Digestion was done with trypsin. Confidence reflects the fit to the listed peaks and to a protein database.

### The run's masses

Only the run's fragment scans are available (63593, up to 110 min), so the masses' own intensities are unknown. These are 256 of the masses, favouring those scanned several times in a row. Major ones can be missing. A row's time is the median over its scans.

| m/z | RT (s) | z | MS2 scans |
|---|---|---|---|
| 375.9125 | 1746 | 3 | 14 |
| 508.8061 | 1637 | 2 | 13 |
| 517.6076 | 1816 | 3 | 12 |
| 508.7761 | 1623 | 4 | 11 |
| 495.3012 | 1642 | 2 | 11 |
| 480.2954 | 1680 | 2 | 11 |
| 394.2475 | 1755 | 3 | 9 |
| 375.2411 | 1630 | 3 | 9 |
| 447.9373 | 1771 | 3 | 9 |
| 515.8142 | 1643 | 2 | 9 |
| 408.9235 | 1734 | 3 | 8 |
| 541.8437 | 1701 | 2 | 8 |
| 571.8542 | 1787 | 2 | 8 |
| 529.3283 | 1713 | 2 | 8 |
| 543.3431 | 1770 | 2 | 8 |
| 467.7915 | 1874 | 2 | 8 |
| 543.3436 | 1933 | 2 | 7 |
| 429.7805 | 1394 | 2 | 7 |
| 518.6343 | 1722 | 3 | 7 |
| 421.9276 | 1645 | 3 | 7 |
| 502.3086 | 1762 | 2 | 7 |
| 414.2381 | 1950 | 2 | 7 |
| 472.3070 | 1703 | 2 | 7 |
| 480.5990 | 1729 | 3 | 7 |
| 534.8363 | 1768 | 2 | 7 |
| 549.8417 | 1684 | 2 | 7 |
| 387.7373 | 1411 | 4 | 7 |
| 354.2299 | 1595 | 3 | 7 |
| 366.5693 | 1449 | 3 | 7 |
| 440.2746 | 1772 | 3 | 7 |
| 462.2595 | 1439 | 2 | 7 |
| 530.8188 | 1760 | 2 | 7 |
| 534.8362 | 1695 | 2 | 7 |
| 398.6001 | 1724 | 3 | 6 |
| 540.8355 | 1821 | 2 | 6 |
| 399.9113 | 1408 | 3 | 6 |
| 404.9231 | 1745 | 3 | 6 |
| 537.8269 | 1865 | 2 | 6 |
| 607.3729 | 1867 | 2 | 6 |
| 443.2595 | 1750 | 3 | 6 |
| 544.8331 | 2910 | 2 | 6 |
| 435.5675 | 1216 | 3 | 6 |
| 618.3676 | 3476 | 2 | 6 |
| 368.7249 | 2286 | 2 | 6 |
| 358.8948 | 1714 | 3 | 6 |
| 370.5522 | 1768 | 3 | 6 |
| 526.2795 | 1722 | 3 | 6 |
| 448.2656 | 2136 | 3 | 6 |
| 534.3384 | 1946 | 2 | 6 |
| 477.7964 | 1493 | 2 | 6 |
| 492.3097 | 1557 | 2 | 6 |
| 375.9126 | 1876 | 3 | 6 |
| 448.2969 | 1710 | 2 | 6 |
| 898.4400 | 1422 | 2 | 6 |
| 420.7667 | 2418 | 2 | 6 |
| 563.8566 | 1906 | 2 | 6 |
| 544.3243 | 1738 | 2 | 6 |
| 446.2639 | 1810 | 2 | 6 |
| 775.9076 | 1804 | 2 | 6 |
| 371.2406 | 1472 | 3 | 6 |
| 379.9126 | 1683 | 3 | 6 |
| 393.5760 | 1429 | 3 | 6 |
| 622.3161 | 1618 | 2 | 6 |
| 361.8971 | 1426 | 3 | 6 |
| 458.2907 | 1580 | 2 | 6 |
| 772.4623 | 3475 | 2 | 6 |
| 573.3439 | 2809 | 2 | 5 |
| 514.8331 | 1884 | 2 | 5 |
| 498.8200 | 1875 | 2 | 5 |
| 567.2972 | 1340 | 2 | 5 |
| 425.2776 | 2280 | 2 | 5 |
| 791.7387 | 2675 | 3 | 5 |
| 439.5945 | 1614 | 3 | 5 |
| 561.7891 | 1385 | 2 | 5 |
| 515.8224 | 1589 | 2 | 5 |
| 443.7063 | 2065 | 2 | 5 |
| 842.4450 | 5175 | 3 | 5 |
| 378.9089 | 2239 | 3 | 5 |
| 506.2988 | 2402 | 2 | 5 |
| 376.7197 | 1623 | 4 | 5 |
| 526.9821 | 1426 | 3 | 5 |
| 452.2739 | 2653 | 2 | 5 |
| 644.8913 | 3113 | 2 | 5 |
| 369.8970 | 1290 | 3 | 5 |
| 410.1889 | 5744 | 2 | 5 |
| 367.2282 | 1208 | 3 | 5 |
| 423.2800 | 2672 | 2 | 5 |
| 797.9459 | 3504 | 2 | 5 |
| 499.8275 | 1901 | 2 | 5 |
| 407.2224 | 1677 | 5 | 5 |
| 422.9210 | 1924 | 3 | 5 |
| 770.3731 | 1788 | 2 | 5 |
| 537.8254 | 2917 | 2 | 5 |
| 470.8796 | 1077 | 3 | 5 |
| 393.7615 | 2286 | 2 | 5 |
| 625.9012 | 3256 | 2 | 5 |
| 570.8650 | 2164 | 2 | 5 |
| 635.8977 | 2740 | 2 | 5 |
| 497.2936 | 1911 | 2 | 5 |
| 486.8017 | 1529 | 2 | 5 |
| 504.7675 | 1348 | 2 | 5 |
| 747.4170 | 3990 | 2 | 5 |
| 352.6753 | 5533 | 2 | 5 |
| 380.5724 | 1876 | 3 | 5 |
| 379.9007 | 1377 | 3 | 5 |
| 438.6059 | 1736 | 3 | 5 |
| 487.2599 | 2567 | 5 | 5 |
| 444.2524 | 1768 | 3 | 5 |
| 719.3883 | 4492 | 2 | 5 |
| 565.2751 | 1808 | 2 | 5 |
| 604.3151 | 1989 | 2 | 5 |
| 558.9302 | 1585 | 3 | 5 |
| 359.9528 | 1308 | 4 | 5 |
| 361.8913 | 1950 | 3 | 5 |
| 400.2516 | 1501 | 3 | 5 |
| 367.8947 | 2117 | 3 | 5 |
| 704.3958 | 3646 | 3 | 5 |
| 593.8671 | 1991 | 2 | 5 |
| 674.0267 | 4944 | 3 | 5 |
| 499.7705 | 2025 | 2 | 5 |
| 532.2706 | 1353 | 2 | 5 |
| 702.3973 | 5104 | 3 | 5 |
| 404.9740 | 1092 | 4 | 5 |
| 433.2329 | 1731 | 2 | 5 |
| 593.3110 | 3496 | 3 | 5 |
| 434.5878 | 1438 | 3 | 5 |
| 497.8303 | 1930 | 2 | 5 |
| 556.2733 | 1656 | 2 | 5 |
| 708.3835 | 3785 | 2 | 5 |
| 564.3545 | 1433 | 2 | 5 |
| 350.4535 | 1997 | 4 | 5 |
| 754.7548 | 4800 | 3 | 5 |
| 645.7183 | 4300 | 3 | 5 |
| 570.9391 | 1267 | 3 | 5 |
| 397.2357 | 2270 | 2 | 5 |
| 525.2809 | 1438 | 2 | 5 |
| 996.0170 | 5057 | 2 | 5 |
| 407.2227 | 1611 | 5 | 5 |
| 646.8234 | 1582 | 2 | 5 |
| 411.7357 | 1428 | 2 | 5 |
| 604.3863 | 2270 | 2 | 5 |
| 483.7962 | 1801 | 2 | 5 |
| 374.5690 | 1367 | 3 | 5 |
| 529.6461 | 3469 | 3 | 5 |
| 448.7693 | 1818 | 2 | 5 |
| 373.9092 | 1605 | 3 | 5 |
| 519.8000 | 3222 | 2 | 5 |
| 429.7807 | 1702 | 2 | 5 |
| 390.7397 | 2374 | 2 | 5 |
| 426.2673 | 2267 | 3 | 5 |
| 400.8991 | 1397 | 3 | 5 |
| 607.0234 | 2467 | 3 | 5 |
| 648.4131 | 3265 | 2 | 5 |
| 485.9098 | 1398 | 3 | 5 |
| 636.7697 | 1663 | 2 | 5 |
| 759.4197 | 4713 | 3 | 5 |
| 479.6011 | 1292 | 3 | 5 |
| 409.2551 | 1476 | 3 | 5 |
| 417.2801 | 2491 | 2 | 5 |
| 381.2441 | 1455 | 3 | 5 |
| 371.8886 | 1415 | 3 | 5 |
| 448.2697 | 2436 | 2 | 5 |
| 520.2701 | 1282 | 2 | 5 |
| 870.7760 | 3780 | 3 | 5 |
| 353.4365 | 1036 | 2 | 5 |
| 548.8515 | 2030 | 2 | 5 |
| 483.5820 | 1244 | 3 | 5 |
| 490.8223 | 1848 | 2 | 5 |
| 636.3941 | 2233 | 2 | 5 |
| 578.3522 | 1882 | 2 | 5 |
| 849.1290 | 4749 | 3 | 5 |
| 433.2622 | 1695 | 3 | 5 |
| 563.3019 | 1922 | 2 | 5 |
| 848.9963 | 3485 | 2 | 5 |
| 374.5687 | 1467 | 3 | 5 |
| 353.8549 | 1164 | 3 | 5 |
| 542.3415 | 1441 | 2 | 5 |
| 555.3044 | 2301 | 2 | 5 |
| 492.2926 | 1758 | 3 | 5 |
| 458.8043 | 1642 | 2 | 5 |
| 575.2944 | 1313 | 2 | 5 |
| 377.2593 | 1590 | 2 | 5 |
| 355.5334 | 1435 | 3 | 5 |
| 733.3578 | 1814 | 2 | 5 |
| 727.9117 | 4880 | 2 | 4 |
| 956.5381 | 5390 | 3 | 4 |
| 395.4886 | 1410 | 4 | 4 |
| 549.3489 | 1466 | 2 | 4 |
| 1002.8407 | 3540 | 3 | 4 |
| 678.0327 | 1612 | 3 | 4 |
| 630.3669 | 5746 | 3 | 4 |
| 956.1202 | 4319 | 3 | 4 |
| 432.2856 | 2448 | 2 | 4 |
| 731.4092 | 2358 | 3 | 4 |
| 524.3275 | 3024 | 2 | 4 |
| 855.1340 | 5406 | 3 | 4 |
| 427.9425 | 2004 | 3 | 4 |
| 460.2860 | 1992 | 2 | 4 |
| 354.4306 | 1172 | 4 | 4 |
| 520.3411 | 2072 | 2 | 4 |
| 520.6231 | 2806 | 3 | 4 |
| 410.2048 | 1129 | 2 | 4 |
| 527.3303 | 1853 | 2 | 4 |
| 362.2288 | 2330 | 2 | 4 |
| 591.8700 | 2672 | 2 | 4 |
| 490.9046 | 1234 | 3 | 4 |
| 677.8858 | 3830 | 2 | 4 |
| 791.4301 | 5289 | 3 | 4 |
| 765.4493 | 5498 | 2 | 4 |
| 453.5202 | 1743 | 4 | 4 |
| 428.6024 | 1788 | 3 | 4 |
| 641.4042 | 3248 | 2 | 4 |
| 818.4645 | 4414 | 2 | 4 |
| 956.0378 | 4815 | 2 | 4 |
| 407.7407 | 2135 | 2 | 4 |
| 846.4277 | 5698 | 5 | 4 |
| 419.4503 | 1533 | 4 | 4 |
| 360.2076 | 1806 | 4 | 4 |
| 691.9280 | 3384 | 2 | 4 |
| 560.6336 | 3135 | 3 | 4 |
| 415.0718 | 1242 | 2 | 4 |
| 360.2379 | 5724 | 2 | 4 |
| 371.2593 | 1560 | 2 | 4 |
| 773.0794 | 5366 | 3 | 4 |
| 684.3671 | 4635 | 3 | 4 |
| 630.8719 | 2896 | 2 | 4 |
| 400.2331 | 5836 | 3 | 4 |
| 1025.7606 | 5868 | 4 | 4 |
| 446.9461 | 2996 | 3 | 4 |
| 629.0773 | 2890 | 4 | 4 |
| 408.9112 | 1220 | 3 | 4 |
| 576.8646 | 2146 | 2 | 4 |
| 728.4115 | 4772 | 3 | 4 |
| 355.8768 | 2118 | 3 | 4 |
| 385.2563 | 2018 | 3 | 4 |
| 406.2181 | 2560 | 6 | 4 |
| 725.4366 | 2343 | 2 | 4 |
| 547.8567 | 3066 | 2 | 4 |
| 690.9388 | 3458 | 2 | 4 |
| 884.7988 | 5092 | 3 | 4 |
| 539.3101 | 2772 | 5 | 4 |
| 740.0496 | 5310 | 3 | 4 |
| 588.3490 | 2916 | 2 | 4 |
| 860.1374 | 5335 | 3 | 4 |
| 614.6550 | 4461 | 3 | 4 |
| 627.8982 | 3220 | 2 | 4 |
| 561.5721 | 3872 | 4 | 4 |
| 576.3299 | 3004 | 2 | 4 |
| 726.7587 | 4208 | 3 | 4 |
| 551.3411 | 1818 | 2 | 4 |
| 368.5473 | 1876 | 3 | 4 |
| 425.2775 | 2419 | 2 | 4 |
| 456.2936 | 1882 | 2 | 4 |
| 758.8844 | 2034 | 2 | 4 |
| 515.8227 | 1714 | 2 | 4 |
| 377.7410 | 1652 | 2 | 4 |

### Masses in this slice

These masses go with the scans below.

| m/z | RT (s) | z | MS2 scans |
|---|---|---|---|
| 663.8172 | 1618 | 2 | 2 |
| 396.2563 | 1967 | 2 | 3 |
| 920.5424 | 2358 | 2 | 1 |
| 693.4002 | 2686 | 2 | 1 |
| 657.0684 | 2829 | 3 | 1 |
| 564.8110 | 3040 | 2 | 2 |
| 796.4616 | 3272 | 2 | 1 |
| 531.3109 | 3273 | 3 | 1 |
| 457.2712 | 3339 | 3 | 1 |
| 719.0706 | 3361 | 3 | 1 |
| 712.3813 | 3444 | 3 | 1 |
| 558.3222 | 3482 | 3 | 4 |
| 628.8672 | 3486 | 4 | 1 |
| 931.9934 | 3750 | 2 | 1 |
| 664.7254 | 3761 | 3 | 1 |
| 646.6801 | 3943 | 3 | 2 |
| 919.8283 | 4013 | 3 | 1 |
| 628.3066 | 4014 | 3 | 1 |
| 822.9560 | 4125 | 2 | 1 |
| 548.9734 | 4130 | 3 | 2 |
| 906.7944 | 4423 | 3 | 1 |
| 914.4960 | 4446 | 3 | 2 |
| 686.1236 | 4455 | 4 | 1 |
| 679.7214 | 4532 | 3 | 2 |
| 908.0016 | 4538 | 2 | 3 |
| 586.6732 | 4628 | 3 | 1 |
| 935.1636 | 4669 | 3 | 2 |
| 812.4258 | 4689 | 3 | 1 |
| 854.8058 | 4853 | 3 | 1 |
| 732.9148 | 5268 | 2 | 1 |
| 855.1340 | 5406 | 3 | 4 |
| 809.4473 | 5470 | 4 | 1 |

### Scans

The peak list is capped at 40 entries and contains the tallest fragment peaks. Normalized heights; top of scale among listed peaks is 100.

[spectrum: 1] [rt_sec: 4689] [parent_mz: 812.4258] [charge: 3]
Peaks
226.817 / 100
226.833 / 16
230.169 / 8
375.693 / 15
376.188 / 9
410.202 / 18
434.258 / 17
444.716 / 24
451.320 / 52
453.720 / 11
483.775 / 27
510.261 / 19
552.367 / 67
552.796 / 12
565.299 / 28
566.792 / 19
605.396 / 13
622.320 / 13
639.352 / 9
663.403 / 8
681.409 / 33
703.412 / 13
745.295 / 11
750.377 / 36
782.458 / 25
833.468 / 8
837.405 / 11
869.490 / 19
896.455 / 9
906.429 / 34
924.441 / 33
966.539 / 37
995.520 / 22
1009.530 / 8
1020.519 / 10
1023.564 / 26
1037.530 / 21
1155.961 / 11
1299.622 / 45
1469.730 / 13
Peptide matches:
1. (+304.21)-EMGQSSLFDLGPSTETK(+304.21) [99%]
Peak labels: int. LFD at 376.19, b1 at 434.26, y1 at 451.32, y6++ at 483.78, y2 at 552.37, b2 at 565.30, b3 at 622.32, y3-H2O at 663.40, y3 at 681.41, b4 at 750.38, y4 at 782.46, b5 at 837.41, y5 at 869.49, b6-H2O at 906.43, b6 at 924.44, y6 at 966.54, a7 at 1009.53, y7 at 1023.56, b7 at 1037.53, b9 at 1299.62, b11 at 1469.73

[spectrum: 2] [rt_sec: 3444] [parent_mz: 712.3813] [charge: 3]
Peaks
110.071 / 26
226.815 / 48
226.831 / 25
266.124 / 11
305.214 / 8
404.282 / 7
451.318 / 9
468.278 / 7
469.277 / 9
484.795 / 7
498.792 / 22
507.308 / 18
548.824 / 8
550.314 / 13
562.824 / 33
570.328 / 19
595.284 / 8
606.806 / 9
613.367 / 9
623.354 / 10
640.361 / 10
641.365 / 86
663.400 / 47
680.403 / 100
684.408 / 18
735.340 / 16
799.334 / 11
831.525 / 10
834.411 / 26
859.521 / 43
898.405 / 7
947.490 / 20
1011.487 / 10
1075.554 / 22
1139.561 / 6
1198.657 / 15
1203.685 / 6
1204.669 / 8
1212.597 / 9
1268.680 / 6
Peptide matches:
1. (+304.21)-SGTLPVHQIVGM(+15.99)GEAYR [99%]
Peak labels: imm(H) at 110.07, whole tag at 305.21, b7++ at 498.79, b3 at 550.31, b8++ at 562.82, y5 at 595.28, b4 at 663.40, y7-CH4SO at 735.34, y7 at 799.33, a6 at 831.53, y8-CH4SO at 834.41, b6 at 859.52, y8 at 898.41, y9-CH4SO at 947.49, y9 at 1011.49, y10-CH4SO at 1075.55, y10 at 1139.56

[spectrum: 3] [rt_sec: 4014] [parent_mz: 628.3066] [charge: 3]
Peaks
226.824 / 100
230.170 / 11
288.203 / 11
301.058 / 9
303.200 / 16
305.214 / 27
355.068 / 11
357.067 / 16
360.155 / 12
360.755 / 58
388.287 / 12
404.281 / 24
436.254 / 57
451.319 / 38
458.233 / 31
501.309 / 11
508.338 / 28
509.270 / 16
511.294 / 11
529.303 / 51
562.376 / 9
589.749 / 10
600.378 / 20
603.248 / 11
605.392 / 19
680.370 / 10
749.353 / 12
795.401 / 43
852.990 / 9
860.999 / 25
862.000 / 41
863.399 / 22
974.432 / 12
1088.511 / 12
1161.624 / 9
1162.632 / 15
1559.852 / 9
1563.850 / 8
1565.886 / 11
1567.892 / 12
Peptide matches:
1. (+304.21)-MPFDPQNYQPGER [99%]
Peak labels: whole tag at 305.21, int. PFD at 360.16, b1 at 436.25, y4 at 458.23, b3 at 680.37, y6 at 749.35, b4 at 795.40, y7 at 863.40, y8-NH3 at 974.43, y9 at 1088.51

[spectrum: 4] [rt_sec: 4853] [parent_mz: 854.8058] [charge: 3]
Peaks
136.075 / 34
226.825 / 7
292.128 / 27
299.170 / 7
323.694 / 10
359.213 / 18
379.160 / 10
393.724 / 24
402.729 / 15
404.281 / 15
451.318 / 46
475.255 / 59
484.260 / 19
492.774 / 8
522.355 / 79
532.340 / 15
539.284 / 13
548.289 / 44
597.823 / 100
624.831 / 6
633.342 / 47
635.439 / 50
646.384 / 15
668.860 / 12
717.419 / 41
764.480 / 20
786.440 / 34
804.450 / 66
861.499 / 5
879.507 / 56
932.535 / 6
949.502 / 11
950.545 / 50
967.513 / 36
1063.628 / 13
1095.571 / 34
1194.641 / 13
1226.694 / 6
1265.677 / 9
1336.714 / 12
Peptide matches:
1. (+304.21)-VQNASYQVAAYLADEIAK(+304.21) [99%]
Peak labels: imm(Y) at 136.08, int. YQ at 292.13, int. QVA at 299.17, int. SYQ at 379.16, b1 at 404.28, y1 at 451.32, y2 at 522.36, b2 at 532.34, y3 at 635.44, b3 at 646.38, b4 at 717.42, y4 at 764.48, b5-H2O at 786.44, b5 at 804.45, y5-H2O at 861.50, y5 at 879.51, y6-H2O at 932.54, b6-H2O at 949.50, y6 at 950.55, b6 at 967.51, y7 at 1063.63, b7 at 1095.57, b8 at 1194.64, y8 at 1226.69, b9 at 1265.68, b10 at 1336.71

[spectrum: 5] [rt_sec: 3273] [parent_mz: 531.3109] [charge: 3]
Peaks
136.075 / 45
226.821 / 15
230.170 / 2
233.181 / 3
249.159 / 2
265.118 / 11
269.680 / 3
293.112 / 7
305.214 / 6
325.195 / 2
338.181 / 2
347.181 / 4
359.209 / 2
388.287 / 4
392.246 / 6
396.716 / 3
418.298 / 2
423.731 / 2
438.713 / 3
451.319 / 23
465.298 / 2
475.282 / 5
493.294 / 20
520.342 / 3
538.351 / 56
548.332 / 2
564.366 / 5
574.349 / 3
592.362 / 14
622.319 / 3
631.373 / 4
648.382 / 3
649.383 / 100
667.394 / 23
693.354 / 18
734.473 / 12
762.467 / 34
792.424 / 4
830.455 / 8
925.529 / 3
Peptide matches:
1. (+304.21)-STVGIYESK(+304.21) [99%]
Peak labels: imm(Y) at 136.08, int. YE-CO at 265.12, y2++ at 269.68, int. YE at 293.11, whole tag at 305.21, y3-H2O++ at 325.20, b1 at 392.25, y1 at 451.32, a2 at 465.30, b2-H2O at 475.28, b2 at 493.29, y2-H2O at 520.34, y2 at 538.35, a3 at 564.37, b3-H2O at 574.35, b3 at 592.36, b4-H2O at 631.37, b4 at 649.38, y3 at 667.39, a5 at 734.47, b5 at 762.47, y4 at 830.46, b6 at 925.53

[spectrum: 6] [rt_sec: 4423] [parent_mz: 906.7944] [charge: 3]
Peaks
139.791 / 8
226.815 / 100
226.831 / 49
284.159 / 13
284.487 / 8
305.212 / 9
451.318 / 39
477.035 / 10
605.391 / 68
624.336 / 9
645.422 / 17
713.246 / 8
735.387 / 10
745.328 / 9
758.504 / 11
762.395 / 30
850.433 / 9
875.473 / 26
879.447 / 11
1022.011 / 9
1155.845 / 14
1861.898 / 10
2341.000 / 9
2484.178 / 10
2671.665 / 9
Peptide matches: none found

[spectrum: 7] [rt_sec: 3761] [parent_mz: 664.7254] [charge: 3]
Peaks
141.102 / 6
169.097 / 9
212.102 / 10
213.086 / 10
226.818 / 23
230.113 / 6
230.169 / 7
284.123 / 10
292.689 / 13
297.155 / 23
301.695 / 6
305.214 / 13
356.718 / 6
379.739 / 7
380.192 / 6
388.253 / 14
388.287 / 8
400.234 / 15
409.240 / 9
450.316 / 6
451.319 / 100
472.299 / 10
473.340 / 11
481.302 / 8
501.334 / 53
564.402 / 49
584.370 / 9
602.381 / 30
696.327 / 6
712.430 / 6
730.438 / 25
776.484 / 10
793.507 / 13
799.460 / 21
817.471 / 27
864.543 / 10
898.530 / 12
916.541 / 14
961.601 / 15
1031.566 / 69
Peptide matches:
1. (+304.21)-PVTQSVDPAQTLK(+304.21) [99%]
Peak labels: int. PA-CO at 141.10, int. PA at 169.10, int. TQ-H2O at 212.10, int. DP at 213.09, int. TQ at 230.11, int. DPA at 284.12, int. PAQ at 297.16, whole tag at 305.21, y4-H2O++ at 388.25, y1 at 451.32, y6-H2O++ at 472.30, a2 at 473.34, y6++ at 481.30, b2 at 501.33, y2 at 564.40, b3-H2O at 584.37, b3 at 602.38, b4-H2O at 712.43, b4 at 730.44, y4-NH3 at 776.48, y4 at 793.51, b5-H2O at 799.46, b5 at 817.47, y5 at 864.54, b6-H2O at 898.53, b6 at 916.54, y6 at 961.60, b7 at 1031.57

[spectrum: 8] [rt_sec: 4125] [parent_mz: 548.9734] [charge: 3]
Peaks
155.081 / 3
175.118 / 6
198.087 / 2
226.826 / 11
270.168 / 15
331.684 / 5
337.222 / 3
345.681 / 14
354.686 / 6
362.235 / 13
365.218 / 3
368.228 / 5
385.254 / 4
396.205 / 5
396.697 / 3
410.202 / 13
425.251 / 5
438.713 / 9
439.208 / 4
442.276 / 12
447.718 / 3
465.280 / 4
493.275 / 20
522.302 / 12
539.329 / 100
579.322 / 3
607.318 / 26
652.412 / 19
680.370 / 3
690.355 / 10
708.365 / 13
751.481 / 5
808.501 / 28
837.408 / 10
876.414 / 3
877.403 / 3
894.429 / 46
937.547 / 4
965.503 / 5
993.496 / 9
Peptide matches:
1. (+304.21)-GMNTEGVLPGPLR [99%]
Peak labels: int. PG at 155.08, y1 at 175.12, y5++ at 270.17, b1 at 362.24, int. LPGP at 365.22, y3-NH3 at 368.23, y3 at 385.25, y4-NH3 at 425.25, y4 at 442.28, a2 at 465.28, b2 at 493.28, y5-NH3 at 522.30, y5 at 539.33, a3 at 579.32, b3 at 607.32, y6 at 652.41, a4 at 680.37, b4-H2O at 690.36, b4 at 708.37, y7 at 751.48, y8 at 808.50, b5 at 837.41, b6-H2O at 876.41, b6-NH3 at 877.40, b6 at 894.43, y9 at 937.55, a7 at 965.50, b7 at 993.50

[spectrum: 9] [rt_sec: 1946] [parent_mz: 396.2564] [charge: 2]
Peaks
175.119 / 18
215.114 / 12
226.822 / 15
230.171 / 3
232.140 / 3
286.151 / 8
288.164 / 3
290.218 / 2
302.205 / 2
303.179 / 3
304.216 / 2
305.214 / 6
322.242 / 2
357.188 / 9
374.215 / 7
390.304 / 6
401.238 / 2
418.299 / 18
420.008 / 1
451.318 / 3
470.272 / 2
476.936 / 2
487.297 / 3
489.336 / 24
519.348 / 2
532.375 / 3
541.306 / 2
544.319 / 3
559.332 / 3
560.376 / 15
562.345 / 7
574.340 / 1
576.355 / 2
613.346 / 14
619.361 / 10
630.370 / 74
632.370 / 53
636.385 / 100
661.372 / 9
Peptide matches: none found

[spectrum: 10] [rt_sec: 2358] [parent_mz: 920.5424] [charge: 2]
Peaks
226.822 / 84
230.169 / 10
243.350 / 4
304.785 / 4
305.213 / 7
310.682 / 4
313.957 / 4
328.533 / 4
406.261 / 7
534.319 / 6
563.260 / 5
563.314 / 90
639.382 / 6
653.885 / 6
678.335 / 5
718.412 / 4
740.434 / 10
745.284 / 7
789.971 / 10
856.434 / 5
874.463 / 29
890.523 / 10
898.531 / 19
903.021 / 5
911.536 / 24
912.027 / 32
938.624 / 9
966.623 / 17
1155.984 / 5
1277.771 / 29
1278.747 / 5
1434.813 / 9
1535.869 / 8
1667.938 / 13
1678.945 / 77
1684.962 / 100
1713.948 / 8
Peptide matches:
1. (+304.21)-TQK(+304.21)PVDTTVSR [99%]
Peak labels: whole tag at 305.21, b1 at 406.26, b2 at 534.32, y5 at 563.31, b6++ at 639.38, y9++ at 653.89, y6 at 678.34, b8++ at 740.43, b9++ at 789.97, y8 at 874.46, p-H2O++ at 911.54, p-NH3++ at 912.03, a3 at 938.62, b3 at 966.62, b6 at 1277.77, y10 at 1434.81

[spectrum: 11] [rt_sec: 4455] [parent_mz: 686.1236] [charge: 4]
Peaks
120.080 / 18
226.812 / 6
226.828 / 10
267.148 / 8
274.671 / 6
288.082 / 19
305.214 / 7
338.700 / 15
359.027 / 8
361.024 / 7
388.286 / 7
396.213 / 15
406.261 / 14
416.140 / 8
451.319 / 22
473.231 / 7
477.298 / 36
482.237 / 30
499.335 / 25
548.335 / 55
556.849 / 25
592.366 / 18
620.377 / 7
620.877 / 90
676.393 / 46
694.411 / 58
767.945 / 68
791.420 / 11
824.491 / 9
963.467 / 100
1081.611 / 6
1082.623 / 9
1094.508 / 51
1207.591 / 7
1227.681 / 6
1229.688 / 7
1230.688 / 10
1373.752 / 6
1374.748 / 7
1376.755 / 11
Peptide matches:
1. (+304.21)-TAAQDGDMIFFGADNK(+304.21)K(+304.21) [99%]
Peak labels: imm(F) at 120.08, int. DGD at 288.08, whole tag at 305.21, b1 at 406.26, int. QDGD at 416.14, y1 at 451.32, b2 at 477.30, y3++ at 499.34, b3 at 548.34, y4++ at 556.85, y5++ at 592.37, y6++ at 620.88, b4 at 676.39, y7++ at 694.41, y8++ at 767.95, b5 at 791.42, y9++ at 824.49, b7 at 963.47, b8 at 1094.51, b9 at 1207.59

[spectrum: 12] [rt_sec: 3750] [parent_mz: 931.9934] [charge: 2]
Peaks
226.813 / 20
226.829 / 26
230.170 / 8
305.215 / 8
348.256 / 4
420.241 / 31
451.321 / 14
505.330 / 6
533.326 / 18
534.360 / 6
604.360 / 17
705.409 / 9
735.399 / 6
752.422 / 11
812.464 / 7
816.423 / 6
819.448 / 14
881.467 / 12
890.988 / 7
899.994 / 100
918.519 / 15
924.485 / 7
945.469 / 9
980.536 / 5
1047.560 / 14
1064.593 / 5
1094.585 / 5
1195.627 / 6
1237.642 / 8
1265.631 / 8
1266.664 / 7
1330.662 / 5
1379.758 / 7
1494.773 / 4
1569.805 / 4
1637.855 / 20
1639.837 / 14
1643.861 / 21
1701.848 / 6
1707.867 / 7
Peptide matches:
1. (+304.21)-DIATNVEW(+31.99)M(+15.99)K(+304.21) [90%]
Peak labels: whole tag at 305.22, b1 at 420.24, y1 at 451.32, a2 at 505.33, b2 at 533.33, y2-CH4SO at 534.36, b3 at 604.36, b4 at 705.41, y3-CH4SO at 752.42, y3 at 816.42, b5 at 819.45, y4-CH4SO at 881.47, p-CH4SO++ at 899.99, b6 at 918.52, y4 at 945.47, y5-CH4SO at 980.54, b7 at 1047.56, y6-CH4SO at 1094.59, y7-CH4SO at 1195.63, a8 at 1237.64, b8 at 1265.63, y8-CH4SO at 1266.66, y8 at 1330.66

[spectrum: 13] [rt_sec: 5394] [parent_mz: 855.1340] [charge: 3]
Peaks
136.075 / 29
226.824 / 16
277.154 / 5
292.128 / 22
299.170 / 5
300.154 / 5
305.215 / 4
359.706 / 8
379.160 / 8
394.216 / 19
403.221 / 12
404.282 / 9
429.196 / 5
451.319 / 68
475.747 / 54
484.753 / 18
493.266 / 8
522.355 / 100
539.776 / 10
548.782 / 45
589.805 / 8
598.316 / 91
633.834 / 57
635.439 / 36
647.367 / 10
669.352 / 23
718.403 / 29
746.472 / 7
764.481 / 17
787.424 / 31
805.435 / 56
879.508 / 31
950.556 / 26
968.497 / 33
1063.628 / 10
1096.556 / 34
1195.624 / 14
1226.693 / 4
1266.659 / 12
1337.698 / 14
Compared with scan 4, the neutral mass is about 0.98 Da heavier. Shared peaks include scan 4's b1, y1, y2, y3, y4, y5, y7 and y8. Moved by the same mass: that scan's b3 to 647.37, b4 to 718.40, b5 to 805.44, b6 to 968.50, b7 to 1096.56.
Peptide matches:
1. (+304.21)-VQN(+0.98)ASYQVAAYLADEIAK(+304.21) [65%]
2. (+304.21)-VQ(+0.98)NASYQVAAYLADEIAK(+304.21) [35%]
These differ only in where the modification sits.
Peak labels, taking the likeliest candidate: imm(Y) at 136.08, int. YL at 277.15, int. YQ at 292.13, int. QVA at 299.17, int. LAD at 300.15, whole tag at 305.22, int. SYQ at 379.16, b1 at 404.28, int. LADE at 429.20, y1 at 451.32, y2 at 522.36, y3 at 635.44, b3 at 647.37, b4 at 718.40, y4-H2O at 746.47, y4 at 764.48, b5-H2O at 787.42, b5 at 805.44, y5 at 879.51, b6 at 968.50, y7 at 1063.63, b7 at 1096.56, b8 at 1195.62, y8 at 1226.69, b9 at 1266.66, b10 at 1337.70

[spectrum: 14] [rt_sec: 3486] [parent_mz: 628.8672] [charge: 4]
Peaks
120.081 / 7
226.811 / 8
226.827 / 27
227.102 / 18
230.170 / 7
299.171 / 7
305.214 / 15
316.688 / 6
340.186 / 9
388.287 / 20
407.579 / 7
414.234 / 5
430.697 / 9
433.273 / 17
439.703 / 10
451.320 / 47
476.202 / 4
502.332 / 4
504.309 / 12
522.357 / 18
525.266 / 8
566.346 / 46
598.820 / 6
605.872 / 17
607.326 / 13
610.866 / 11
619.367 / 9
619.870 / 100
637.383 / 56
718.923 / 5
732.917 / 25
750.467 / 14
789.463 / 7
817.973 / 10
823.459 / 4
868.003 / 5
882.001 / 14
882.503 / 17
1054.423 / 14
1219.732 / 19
Peptide matches:
1. (+304.21)-QAQSSK(+304.21)PEIGQLADK(+304.21) [99%]
Peak labels: int. PE at 227.10, int. IGQ at 299.17, whole tag at 305.21, int. PEI at 340.19, b1 at 433.27, y1 at 451.32, b2 at 504.31, int. PEIGQ at 525.27, y2 at 566.35, b6-H2O++ at 610.87, y3-H2O at 619.37, b6++ at 619.87, y3 at 637.38, b8++ at 732.92, y4 at 750.47, b9++ at 789.46, b10++ at 817.97, b11++ at 882.00, b11++ 13C at 882.50

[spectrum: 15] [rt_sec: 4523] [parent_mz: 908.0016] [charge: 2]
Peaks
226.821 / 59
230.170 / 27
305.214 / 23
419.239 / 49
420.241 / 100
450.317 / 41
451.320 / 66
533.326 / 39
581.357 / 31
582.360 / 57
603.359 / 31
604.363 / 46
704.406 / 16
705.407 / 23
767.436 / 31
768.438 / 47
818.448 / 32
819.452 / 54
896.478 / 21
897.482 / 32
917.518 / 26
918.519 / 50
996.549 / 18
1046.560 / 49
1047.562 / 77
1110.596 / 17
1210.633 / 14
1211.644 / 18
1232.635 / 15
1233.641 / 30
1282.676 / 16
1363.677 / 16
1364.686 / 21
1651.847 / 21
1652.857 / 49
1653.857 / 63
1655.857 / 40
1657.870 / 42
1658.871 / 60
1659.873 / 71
Relative to scan 12, the neutral mass is about 47.98 Da lighter. Shared peaks include that scan's b1, b2, b3, b4, b5, b6, b7 and y1. Moved by the same mass: scan 12's y3 to 768.44, y4 to 897.48, y8 to 1282.68.
Peptide matches:
1. (+304.21)-DIATNVEWMK(+304.21) [99%]
Peak labels: whole tag at 305.21, b1 at 420.24, y1 at 451.32, b2 at 533.33, y2 at 582.36, b3 at 604.36, b4 at 705.41, y3 at 768.44, b5 at 819.45, y4 at 897.48, b6 at 918.52, y5 at 996.55, b7 at 1047.56, y6 at 1110.60, y7 at 1211.64, b8 at 1233.64, y8 at 1282.68, b9 at 1364.69

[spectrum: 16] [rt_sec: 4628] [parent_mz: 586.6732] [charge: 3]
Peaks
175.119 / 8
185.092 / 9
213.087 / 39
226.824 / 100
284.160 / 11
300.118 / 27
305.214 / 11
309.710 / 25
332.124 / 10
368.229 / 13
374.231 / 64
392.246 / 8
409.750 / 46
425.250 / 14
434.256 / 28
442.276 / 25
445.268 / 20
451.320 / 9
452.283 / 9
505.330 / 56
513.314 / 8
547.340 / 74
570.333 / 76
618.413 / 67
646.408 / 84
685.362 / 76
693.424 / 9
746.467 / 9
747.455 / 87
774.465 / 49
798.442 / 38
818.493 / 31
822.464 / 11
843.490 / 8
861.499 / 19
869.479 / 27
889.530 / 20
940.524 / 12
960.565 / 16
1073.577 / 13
Peptide matches:
1. (+304.21)-SLIEAAAIDGAGPIR [99%]
Peak labels: y1 at 175.12, whole tag at 305.21, y3-NH3 at 368.23, b1 at 392.25, y4-NH3 at 425.25, y4 at 442.28, b2 at 505.33, y5 at 513.31, y6 at 570.33, b3 at 618.41, y7 at 685.36, b4 at 747.46, y8 at 798.44, b5 at 818.49, y9 at 869.48, b6 at 889.53, y10 at 940.52, b7 at 960.57

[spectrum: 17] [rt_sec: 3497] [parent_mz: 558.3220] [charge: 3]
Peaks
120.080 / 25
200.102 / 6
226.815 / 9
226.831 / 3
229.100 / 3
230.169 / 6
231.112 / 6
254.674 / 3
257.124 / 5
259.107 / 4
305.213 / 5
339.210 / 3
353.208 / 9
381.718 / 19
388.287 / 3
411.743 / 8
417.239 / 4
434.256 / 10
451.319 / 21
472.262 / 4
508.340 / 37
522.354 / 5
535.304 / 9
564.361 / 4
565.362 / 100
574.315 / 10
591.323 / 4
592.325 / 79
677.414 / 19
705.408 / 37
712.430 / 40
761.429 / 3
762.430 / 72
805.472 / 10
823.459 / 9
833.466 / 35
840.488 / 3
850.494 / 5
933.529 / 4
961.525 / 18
Peptide matches:
1. (+304.21)-ETGIGAQFGGK(+304.21) [99%]
Peak labels: imm(F) at 120.08, int. AQ at 200.10, y2++ at 254.67, int. GAQ at 257.12, whole tag at 305.21, b1 at 434.26, y1 at 451.32, y2 at 508.34, b2 at 535.30, y3 at 565.36, b3-H2O at 574.32, b3 at 592.33, a4 at 677.41, b4 at 705.41, y4 at 712.43, b5 at 762.43, a6 at 805.47, y5-NH3 at 823.46, b6 at 833.47, y5 at 840.49, a7 at 933.53, b7 at 961.53

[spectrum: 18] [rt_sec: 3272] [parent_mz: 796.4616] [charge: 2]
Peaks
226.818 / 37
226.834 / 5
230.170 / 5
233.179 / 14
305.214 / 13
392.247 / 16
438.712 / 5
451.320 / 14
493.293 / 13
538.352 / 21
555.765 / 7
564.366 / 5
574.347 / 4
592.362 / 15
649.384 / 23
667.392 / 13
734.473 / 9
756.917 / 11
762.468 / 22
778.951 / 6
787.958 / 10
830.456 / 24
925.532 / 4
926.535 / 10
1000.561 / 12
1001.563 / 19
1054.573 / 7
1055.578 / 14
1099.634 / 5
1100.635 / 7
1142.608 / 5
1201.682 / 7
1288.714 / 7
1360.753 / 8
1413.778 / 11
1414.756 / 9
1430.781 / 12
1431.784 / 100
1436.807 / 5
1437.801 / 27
The same neutral mass as scan 5, in a different charge state and at about the same time. The peaks in common include scan 5's b3, b4, b5, b6, y1, y2, y3 and y4.
Peptide matches:
1. (+304.21)-STVGIYESK(+304.21) [99%]
Peak labels: whole tag at 305.21, b1 at 392.25, y1 at 451.32, b2 at 493.29, y2 at 538.35, a3 at 564.37, b3-H2O at 574.35, b3 at 592.36, b4 at 649.38, y3 at 667.39, a5 at 734.47, b5 at 762.47, y4 at 830.46, b6 at 925.53, y6 at 1000.56, b7 at 1054.57, y7 at 1099.63

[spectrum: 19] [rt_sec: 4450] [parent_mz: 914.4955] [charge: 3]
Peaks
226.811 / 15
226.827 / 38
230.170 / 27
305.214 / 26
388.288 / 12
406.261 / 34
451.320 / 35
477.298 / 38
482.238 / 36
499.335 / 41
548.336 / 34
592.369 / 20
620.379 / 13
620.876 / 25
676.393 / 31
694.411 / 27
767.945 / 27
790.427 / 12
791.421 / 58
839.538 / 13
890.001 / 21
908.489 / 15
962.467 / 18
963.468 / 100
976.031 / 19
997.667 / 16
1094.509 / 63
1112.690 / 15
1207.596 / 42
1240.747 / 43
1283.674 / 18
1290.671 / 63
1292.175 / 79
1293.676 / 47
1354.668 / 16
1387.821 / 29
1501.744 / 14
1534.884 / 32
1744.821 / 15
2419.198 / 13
The same neutral mass as scan 11, at another charge and at about the same time. Shared peaks include scan 11's b8, b9, y1, y3++, y5++, y6++, y7++ and y8++.
Peptide matches:
1. (+304.21)-TAAQDGDMIFFGADNK(+304.21)K(+304.21) [99%]
Peak labels: whole tag at 305.21, b1 at 406.26, y1 at 451.32, b2 at 477.30, y3++ at 499.34, b3 at 548.34, y5++ at 592.37, y6++ at 620.88, b4 at 676.39, y7++ at 694.41, y8++ at 767.95, b5 at 791.42, y10++ at 890.00, p-H2O+++ at 908.49, b7 at 963.47, y12++ at 976.03, y3 at 997.67, b8 at 1094.51, y4 at 1112.69, b9 at 1207.60, y6 at 1240.75, b10 at 1354.67, y7 at 1387.82, y8 at 1534.88, b14 at 1744.82

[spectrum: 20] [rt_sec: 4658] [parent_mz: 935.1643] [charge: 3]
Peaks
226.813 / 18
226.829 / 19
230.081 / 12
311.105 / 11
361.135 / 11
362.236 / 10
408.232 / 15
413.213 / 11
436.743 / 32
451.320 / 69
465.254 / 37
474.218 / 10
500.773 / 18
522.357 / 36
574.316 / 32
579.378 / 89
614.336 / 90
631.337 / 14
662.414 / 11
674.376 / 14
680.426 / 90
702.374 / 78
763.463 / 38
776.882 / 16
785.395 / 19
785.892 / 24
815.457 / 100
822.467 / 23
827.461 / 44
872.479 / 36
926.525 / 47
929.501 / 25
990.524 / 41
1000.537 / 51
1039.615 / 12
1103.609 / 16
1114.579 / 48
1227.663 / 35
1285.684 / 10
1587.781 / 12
Peptide matches:
1. (+304.21)-GPDGALGGANLGTSDLLYM(+15.99)TGAK(+304.21) [99%]
Peak labels: int. YM(+15.99) at 311.11, int. GTSD at 361.14, b1 at 362.24, y1 at 451.32, y2 at 522.36, b3 at 574.32, y3 at 579.38, b4 at 631.34, y4-H2O at 662.41, a5 at 674.38, y4 at 680.43, b5 at 702.37, y5-CH4SO at 763.46, b6 at 815.46, y5 at 827.46, b7 at 872.48, y6-CH4SO at 926.53, b8 at 929.50, y6 at 990.52, b9 at 1000.54, y7-CH4SO at 1039.62, y7 at 1103.61, b10 at 1114.58, b11 at 1227.66, b15 at 1587.78

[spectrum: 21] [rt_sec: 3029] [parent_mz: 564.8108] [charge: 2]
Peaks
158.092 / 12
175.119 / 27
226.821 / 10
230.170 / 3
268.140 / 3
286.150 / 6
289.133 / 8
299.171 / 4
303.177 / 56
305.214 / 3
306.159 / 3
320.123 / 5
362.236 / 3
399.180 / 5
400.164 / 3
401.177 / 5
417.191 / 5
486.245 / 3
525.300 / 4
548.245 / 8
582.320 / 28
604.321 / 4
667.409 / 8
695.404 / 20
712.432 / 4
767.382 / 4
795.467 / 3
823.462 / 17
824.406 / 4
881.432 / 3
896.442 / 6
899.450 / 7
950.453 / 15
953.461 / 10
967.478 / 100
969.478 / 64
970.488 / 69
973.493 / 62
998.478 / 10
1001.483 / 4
Peptide matches:
1. (+304.21)-GYGLQMR [99%]
Peak labels: y1-NH3 at 158.09, y1 at 175.12, y2-NH3 at 289.13, int. GLQ at 299.17, whole tag at 305.21, y2 at 306.16, b1 at 362.24, y3-NH3 at 417.19, b2 at 525.30, b3 at 582.32, y5 at 604.32, a4 at 667.41, b4 at 695.40, y6 at 767.38, a5 at 795.47, b5 at 823.46

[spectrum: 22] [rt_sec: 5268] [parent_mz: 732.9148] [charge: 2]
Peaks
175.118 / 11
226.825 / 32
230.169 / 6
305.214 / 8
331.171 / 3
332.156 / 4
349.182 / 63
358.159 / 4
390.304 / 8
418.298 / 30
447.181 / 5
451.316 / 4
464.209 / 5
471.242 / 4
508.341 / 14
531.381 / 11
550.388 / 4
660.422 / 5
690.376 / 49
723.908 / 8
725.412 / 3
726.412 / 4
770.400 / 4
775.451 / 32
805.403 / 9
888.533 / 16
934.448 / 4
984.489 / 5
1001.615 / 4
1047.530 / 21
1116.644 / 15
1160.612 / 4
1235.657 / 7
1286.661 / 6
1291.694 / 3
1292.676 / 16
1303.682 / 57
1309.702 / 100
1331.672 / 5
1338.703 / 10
Peptide matches:
1. (+304.21)-IIEDLLDSSR [99%]
Peak labels: y1 at 175.12, whole tag at 305.21, y3-H2O at 331.17, y3-NH3 at 332.16, y3 at 349.18, int. IED at 358.16, a1 at 390.30, b1 at 418.30, y4-NH3 at 447.18, y4 at 464.21, int. IEDL at 471.24, b2 at 531.38, b3 at 660.42, y6 at 690.38, p-H2O++ at 723.91, b4 at 775.45, y7 at 805.40, b5 at 888.53, y8 at 934.45, b6 at 1001.62, y9 at 1047.53, b7 at 1116.64

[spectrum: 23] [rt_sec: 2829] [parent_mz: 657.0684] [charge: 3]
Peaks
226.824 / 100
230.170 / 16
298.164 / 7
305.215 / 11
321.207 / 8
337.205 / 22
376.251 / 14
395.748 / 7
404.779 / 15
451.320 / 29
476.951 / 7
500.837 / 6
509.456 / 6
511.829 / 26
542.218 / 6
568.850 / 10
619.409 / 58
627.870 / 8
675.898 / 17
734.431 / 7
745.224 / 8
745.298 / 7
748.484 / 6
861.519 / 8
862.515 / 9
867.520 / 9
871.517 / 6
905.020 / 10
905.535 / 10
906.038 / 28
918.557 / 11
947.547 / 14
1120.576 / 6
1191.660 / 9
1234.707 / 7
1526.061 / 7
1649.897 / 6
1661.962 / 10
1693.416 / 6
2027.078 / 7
Peptide matches:
1. (+304.21)-AK(+304.21)VN(+0.98)NVDPAK(+304.21) [98%]
Peak labels: whole tag at 305.22, b1 at 376.25, b2++ at 404.78, y1 at 451.32, b4++ at 511.83, b5++ at 568.85, y3 at 619.41, b7++ at 675.90, y4 at 734.43, y6 at 947.55

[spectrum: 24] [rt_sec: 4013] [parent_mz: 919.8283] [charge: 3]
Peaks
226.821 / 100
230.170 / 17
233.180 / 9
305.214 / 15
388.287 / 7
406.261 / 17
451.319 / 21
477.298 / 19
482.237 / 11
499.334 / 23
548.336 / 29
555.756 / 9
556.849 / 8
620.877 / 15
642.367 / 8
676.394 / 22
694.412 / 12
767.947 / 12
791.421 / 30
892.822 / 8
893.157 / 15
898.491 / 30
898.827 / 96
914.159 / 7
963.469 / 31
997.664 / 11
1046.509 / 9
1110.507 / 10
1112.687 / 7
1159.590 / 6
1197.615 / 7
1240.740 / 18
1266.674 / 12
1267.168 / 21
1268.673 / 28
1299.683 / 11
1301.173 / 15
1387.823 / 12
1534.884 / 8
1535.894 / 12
Compared with scan 11, the neutral mass is about 16.00 Da heavier. Shared peaks include scan 11's b5, b7, y1, y3++, y4++, y6++, y7++ and y8++. Shifted by that mass: scan 11's b8 to 1110.51.
Peptide matches:
1. (+304.21)-TAAQDGDM(+15.99)IFFGADNK(+304.21)K(+304.21) [99%]
Peak labels: whole tag at 305.21, b1 at 406.26, y1 at 451.32, b2 at 477.30, y3++ at 499.33, b3 at 548.34, y4++ at 556.85, y6++ at 620.88, b4 at 676.39, y7++ at 694.41, y8++ at 767.95, b5 at 791.42, p-CH4SO+++ at 898.49, p-NH3+++ at 914.16, b7 at 963.47, y3 at 997.66, b8-CH4SO at 1046.51, b8 at 1110.51, y4 at 1112.69, b9-CH4SO at 1159.59, y6 at 1240.74, y7 at 1387.82, y8 at 1534.88, y8 13C at 1535.89

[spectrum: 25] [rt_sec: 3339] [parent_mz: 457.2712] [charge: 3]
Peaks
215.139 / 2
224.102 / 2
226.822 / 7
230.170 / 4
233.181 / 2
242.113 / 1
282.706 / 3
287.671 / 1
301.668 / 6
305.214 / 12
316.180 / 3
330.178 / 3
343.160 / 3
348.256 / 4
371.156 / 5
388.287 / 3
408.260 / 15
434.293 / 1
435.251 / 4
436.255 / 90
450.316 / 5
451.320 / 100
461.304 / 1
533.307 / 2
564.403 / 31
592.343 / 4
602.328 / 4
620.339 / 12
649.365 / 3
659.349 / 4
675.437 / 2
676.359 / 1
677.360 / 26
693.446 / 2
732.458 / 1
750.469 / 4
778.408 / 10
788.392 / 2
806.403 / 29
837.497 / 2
Peptide matches:
1. (+304.21)-MPSGELK(+304.21) [99%]
Peak labels: int. PSG-H2O at 224.10, int. PSG at 242.11, y2++ at 282.71, whole tag at 305.21, int. PSGE at 371.16, a1 at 408.26, y1-NH3 at 434.29, b1 at 436.26, y1 at 451.32, b2 at 533.31, y2 at 564.40, a3 at 592.34, b3-H2O at 602.33, b3 at 620.34, a4 at 649.37, b4-H2O at 659.35, y3-H2O at 675.44, b4 at 677.36, y3 at 693.45, y4-H2O at 732.46, y4 at 750.47, a5 at 778.41, b5-H2O at 788.39, b5 at 806.40, y5 at 837.50

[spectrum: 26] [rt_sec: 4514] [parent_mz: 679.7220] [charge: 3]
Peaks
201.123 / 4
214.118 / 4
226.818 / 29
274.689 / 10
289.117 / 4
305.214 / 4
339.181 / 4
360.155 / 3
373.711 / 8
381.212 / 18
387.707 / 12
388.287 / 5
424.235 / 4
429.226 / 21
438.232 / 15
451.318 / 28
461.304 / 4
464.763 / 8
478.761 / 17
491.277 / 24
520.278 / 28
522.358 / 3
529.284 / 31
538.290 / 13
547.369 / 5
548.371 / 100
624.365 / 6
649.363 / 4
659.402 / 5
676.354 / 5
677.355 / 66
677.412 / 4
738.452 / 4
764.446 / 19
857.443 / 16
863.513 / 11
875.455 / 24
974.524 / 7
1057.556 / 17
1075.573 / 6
Peptide matches:
1. (+304.21)-ADWPTVTVVSEPK(+304.21) [99%]
Peak labels: int. TV at 201.12, y2++ at 274.69, whole tag at 305.21, y1 at 451.32, b2 at 491.28, y2 at 548.37, a3 at 649.36, y3-H2O at 659.40, b3 at 677.36, y3 at 677.41, y4 at 764.45, b5-H2O at 857.44, y5 at 863.51, b5 at 875.46, b6 at 974.52, b7-H2O at 1057.56, b7 at 1075.57

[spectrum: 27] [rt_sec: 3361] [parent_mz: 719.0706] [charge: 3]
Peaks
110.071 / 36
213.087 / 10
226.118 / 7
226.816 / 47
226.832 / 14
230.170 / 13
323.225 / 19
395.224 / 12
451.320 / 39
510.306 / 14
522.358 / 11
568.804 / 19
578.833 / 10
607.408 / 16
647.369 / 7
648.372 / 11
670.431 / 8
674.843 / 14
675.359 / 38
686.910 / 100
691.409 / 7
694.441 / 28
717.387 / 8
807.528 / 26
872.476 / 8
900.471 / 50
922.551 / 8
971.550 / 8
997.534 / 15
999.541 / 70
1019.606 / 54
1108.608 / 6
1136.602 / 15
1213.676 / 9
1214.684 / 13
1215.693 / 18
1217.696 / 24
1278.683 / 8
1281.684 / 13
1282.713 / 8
Peptide matches:
1. (+304.21)-Q(-17.03)ASTPQVHPDLSGVK(+304.21) [50%]
2. (+304.21)-QASTPQ(-17.03)VHPDLSGVK(+304.21) [20%]
These differ only in where the modification sits.
Peak labels, taking the likeliest candidate: imm(H) at 110.07, int. PD at 213.09, int. PQ at 226.12, y1 at 451.32, y7++ at 510.31, b8++ at 568.80, y8++ at 578.83, y3 at 607.41, a4 at 647.37, b10++ at 674.84, b4 at 675.36, y4 at 694.44, y5 at 807.53, a6 at 872.48, b6 at 900.47, y6 at 922.55, a7 at 971.55, b7 at 999.54, y7 at 1019.61, a8 at 1108.61, b8 at 1136.60

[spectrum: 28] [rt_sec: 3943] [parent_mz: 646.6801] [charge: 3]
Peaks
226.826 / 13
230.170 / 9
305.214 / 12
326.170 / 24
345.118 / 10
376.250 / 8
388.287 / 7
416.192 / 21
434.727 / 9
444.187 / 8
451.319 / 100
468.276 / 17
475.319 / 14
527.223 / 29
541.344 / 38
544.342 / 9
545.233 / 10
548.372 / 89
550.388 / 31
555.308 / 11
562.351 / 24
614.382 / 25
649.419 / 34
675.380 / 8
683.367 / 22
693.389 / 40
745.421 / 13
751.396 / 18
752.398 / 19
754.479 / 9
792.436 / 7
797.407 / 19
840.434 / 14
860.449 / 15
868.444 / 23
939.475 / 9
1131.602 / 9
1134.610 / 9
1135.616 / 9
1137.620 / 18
Peptide matches:
1. (+304.21)-YSQNAPLDMYK(+304.21) [99%]
Peak labels: whole tag at 305.21, int. PLD at 326.17, y1 at 451.32, b1 at 468.28, b2 at 555.31, y2 at 614.38, b3 at 683.37, y3 at 745.42, b4 at 797.41, y4 at 860.45, b5 at 868.44

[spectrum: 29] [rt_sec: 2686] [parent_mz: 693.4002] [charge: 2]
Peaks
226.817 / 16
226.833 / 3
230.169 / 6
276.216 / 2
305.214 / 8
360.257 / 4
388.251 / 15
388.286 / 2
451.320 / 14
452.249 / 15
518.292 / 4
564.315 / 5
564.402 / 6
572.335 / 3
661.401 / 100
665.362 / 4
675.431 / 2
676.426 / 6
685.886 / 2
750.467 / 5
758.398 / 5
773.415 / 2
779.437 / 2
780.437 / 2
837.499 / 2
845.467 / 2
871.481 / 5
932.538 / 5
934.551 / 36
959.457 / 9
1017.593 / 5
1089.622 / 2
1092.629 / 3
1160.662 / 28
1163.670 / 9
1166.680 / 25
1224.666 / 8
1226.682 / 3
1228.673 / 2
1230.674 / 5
Compared with scan 25, this peptide measures about 15.99 Da heavier. The peaks in common include scan 25's y1, y2, y4 and y5. Moved by the same mass: that scan's b1 to 452.25.
Peptide matches:
1. (+304.21)-M(+15.99)PSGELK(+304.21) [99%]
Peak labels: whole tag at 305.21, y1 at 451.32, b1 at 452.25, y2 at 564.40, b3-CH4SO at 572.34, p-CH4SO++ at 661.40, y3-H2O at 675.43, y4 at 750.47, b5-CH4SO at 758.40, y5 at 837.50, b6-CH4SO at 871.48, y6 at 934.55

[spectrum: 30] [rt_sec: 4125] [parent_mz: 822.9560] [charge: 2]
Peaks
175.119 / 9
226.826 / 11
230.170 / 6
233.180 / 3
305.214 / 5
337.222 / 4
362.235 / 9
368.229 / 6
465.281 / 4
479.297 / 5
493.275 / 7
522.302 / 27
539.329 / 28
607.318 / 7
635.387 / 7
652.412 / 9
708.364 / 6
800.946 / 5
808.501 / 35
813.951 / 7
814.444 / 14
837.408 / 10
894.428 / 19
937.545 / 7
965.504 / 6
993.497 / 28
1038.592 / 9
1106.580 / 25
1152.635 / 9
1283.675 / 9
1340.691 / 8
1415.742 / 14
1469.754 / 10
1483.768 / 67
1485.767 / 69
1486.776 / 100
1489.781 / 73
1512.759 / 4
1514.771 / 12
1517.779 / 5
Same neutral mass as scan 8, at another charge and at about the same time. Shared peaks include that scan's b5, b6, b7, y1, y5, y6, y8 and y9.
Peptide matches:
1. (+304.21)-GMNTEGVLPGPLR [99%]
Peak labels: y1 at 175.12, whole tag at 305.21, b1 at 362.24, y3-NH3 at 368.23, a2 at 465.28, b2 at 493.28, y5-NH3 at 522.30, y5 at 539.33, b3 at 607.32, y6-NH3 at 635.39, y6 at 652.41, b4 at 708.36, y8 at 808.50, p-H2O++ at 813.95, p-NH3++ at 814.44, b5 at 837.41, b6 at 894.43, y9 at 937.55, a7 at 965.50, b7 at 993.50, y10 at 1038.59, b8 at 1106.58, y11 at 1152.64, y12 at 1283.68, b11-NH3 at 1340.69

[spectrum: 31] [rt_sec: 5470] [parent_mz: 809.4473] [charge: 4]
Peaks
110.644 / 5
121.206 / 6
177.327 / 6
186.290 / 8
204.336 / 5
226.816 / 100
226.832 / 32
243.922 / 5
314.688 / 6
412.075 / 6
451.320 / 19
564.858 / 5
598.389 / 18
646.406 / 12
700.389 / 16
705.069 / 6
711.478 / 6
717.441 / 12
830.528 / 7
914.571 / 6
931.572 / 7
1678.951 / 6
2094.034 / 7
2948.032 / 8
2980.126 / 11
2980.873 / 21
Peptide matches:
1. (+304.21)-DLLAITPGENAVNIADVEPASELFK(+304.21) [90%]
Peak labels: y1 at 451.32, y2 at 598.39, b3 at 646.41, y3 at 711.48, b4 at 717.44, b5 at 830.53, b6 at 931.57

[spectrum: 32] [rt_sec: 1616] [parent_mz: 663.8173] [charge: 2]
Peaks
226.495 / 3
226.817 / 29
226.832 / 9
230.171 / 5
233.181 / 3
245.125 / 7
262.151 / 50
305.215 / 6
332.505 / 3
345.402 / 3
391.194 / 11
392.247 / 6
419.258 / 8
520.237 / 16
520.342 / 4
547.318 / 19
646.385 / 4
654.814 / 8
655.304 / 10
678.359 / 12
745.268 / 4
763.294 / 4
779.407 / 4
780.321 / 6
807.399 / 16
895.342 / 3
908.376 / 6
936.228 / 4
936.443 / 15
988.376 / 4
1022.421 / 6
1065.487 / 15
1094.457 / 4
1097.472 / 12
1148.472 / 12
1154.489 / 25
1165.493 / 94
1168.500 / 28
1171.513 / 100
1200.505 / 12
Peptide matches:
1. (+304.21)-NQMEEESR [99%]
Peak labels: y2-NH3 at 245.13, y2 at 262.15, whole tag at 305.22, y3 at 391.19, b1 at 419.26, y4 at 520.24, b2 at 547.32, p-H2O++ at 654.81, p-NH3++ at 655.30, b3 at 678.36, y6-NH3 at 763.29, a4 at 779.41, y6 at 780.32, b4 at 807.40, y7 at 908.38, b5 at 936.44, b6 at 1065.49

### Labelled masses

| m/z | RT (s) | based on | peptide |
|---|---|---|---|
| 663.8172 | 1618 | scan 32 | (+304.21)-NQMEEESR |
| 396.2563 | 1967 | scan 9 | not assigned |
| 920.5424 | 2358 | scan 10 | (+304.21)-TQK(+304.21)PVDTTVSR |
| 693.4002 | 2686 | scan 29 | (+304.21)-M(+15.99)PSGELK(+304.21) |
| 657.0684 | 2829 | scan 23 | (+304.21)-AK(+304.21)VN(+0.98)NVDPAK(+304.21) |
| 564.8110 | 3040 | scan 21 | (+304.21)-GYGLQMR |
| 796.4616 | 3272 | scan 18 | (+304.21)-STVGIYESK(+304.21) |
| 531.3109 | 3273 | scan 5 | (+304.21)-STVGIYESK(+304.21) |
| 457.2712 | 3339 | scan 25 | (+304.21)-MPSGELK(+304.21) |
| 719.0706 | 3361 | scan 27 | (+304.21)-Q(-17.03)ASTPQVHPDLSGVK(+304.21) (uncertain) |
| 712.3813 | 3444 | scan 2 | (+304.21)-SGTLPVHQIVGM(+15.99)GEAYR |
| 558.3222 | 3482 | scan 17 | (+304.21)-ETGIGAQFGGK(+304.21) |
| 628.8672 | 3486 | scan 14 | (+304.21)-QAQSSK(+304.21)PEIGQLADK(+304.21) |
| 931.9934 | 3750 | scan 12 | (+304.21)-DIATNVEW(+31.99)M(+15.99)K(+304.21) |
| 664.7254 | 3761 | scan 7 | (+304.21)-PVTQSVDPAQTLK(+304.21) |
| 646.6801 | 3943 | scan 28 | (+304.21)-YSQNAPLDMYK(+304.21) |
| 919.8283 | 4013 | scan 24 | (+304.21)-TAAQDGDM(+15.99)IFFGADNK(+304.21)K(+304.21) |
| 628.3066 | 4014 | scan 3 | (+304.21)-MPFDPQNYQPGER |
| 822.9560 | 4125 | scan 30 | (+304.21)-GMNTEGVLPGPLR |
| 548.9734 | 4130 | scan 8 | (+304.21)-GMNTEGVLPGPLR |
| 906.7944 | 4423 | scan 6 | not assigned |
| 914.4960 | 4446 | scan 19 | (+304.21)-TAAQDGDMIFFGADNK(+304.21)K(+304.21) |
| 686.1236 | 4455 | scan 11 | (+304.21)-TAAQDGDMIFFGADNK(+304.21)K(+304.21) |
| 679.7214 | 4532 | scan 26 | (+304.21)-ADWPTVTVVSEPK(+304.21) |
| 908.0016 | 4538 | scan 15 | (+304.21)-DIATNVEWMK(+304.21) |
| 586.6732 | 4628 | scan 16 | (+304.21)-SLIEAAAIDGAGPIR |
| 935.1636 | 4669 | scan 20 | (+304.21)-GPDGALGGANLGTSDLLYM(+15.99)TGAK(+304.21) |
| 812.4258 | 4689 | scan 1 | (+304.21)-EMGQSSLFDLGPSTETK(+304.21) |
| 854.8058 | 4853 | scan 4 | (+304.21)-VQNASYQVAAYLADEIAK(+304.21) |
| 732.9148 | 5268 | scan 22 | (+304.21)-IIEDLLDSSR |
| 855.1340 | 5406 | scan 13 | (+304.21)-VQN(+0.98)ASYQVAAYLADEIAK(+304.21) (site uncertain) |
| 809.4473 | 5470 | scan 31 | (+304.21)-DLLAITPGENAVNIADVEPASELFK(+304.21) |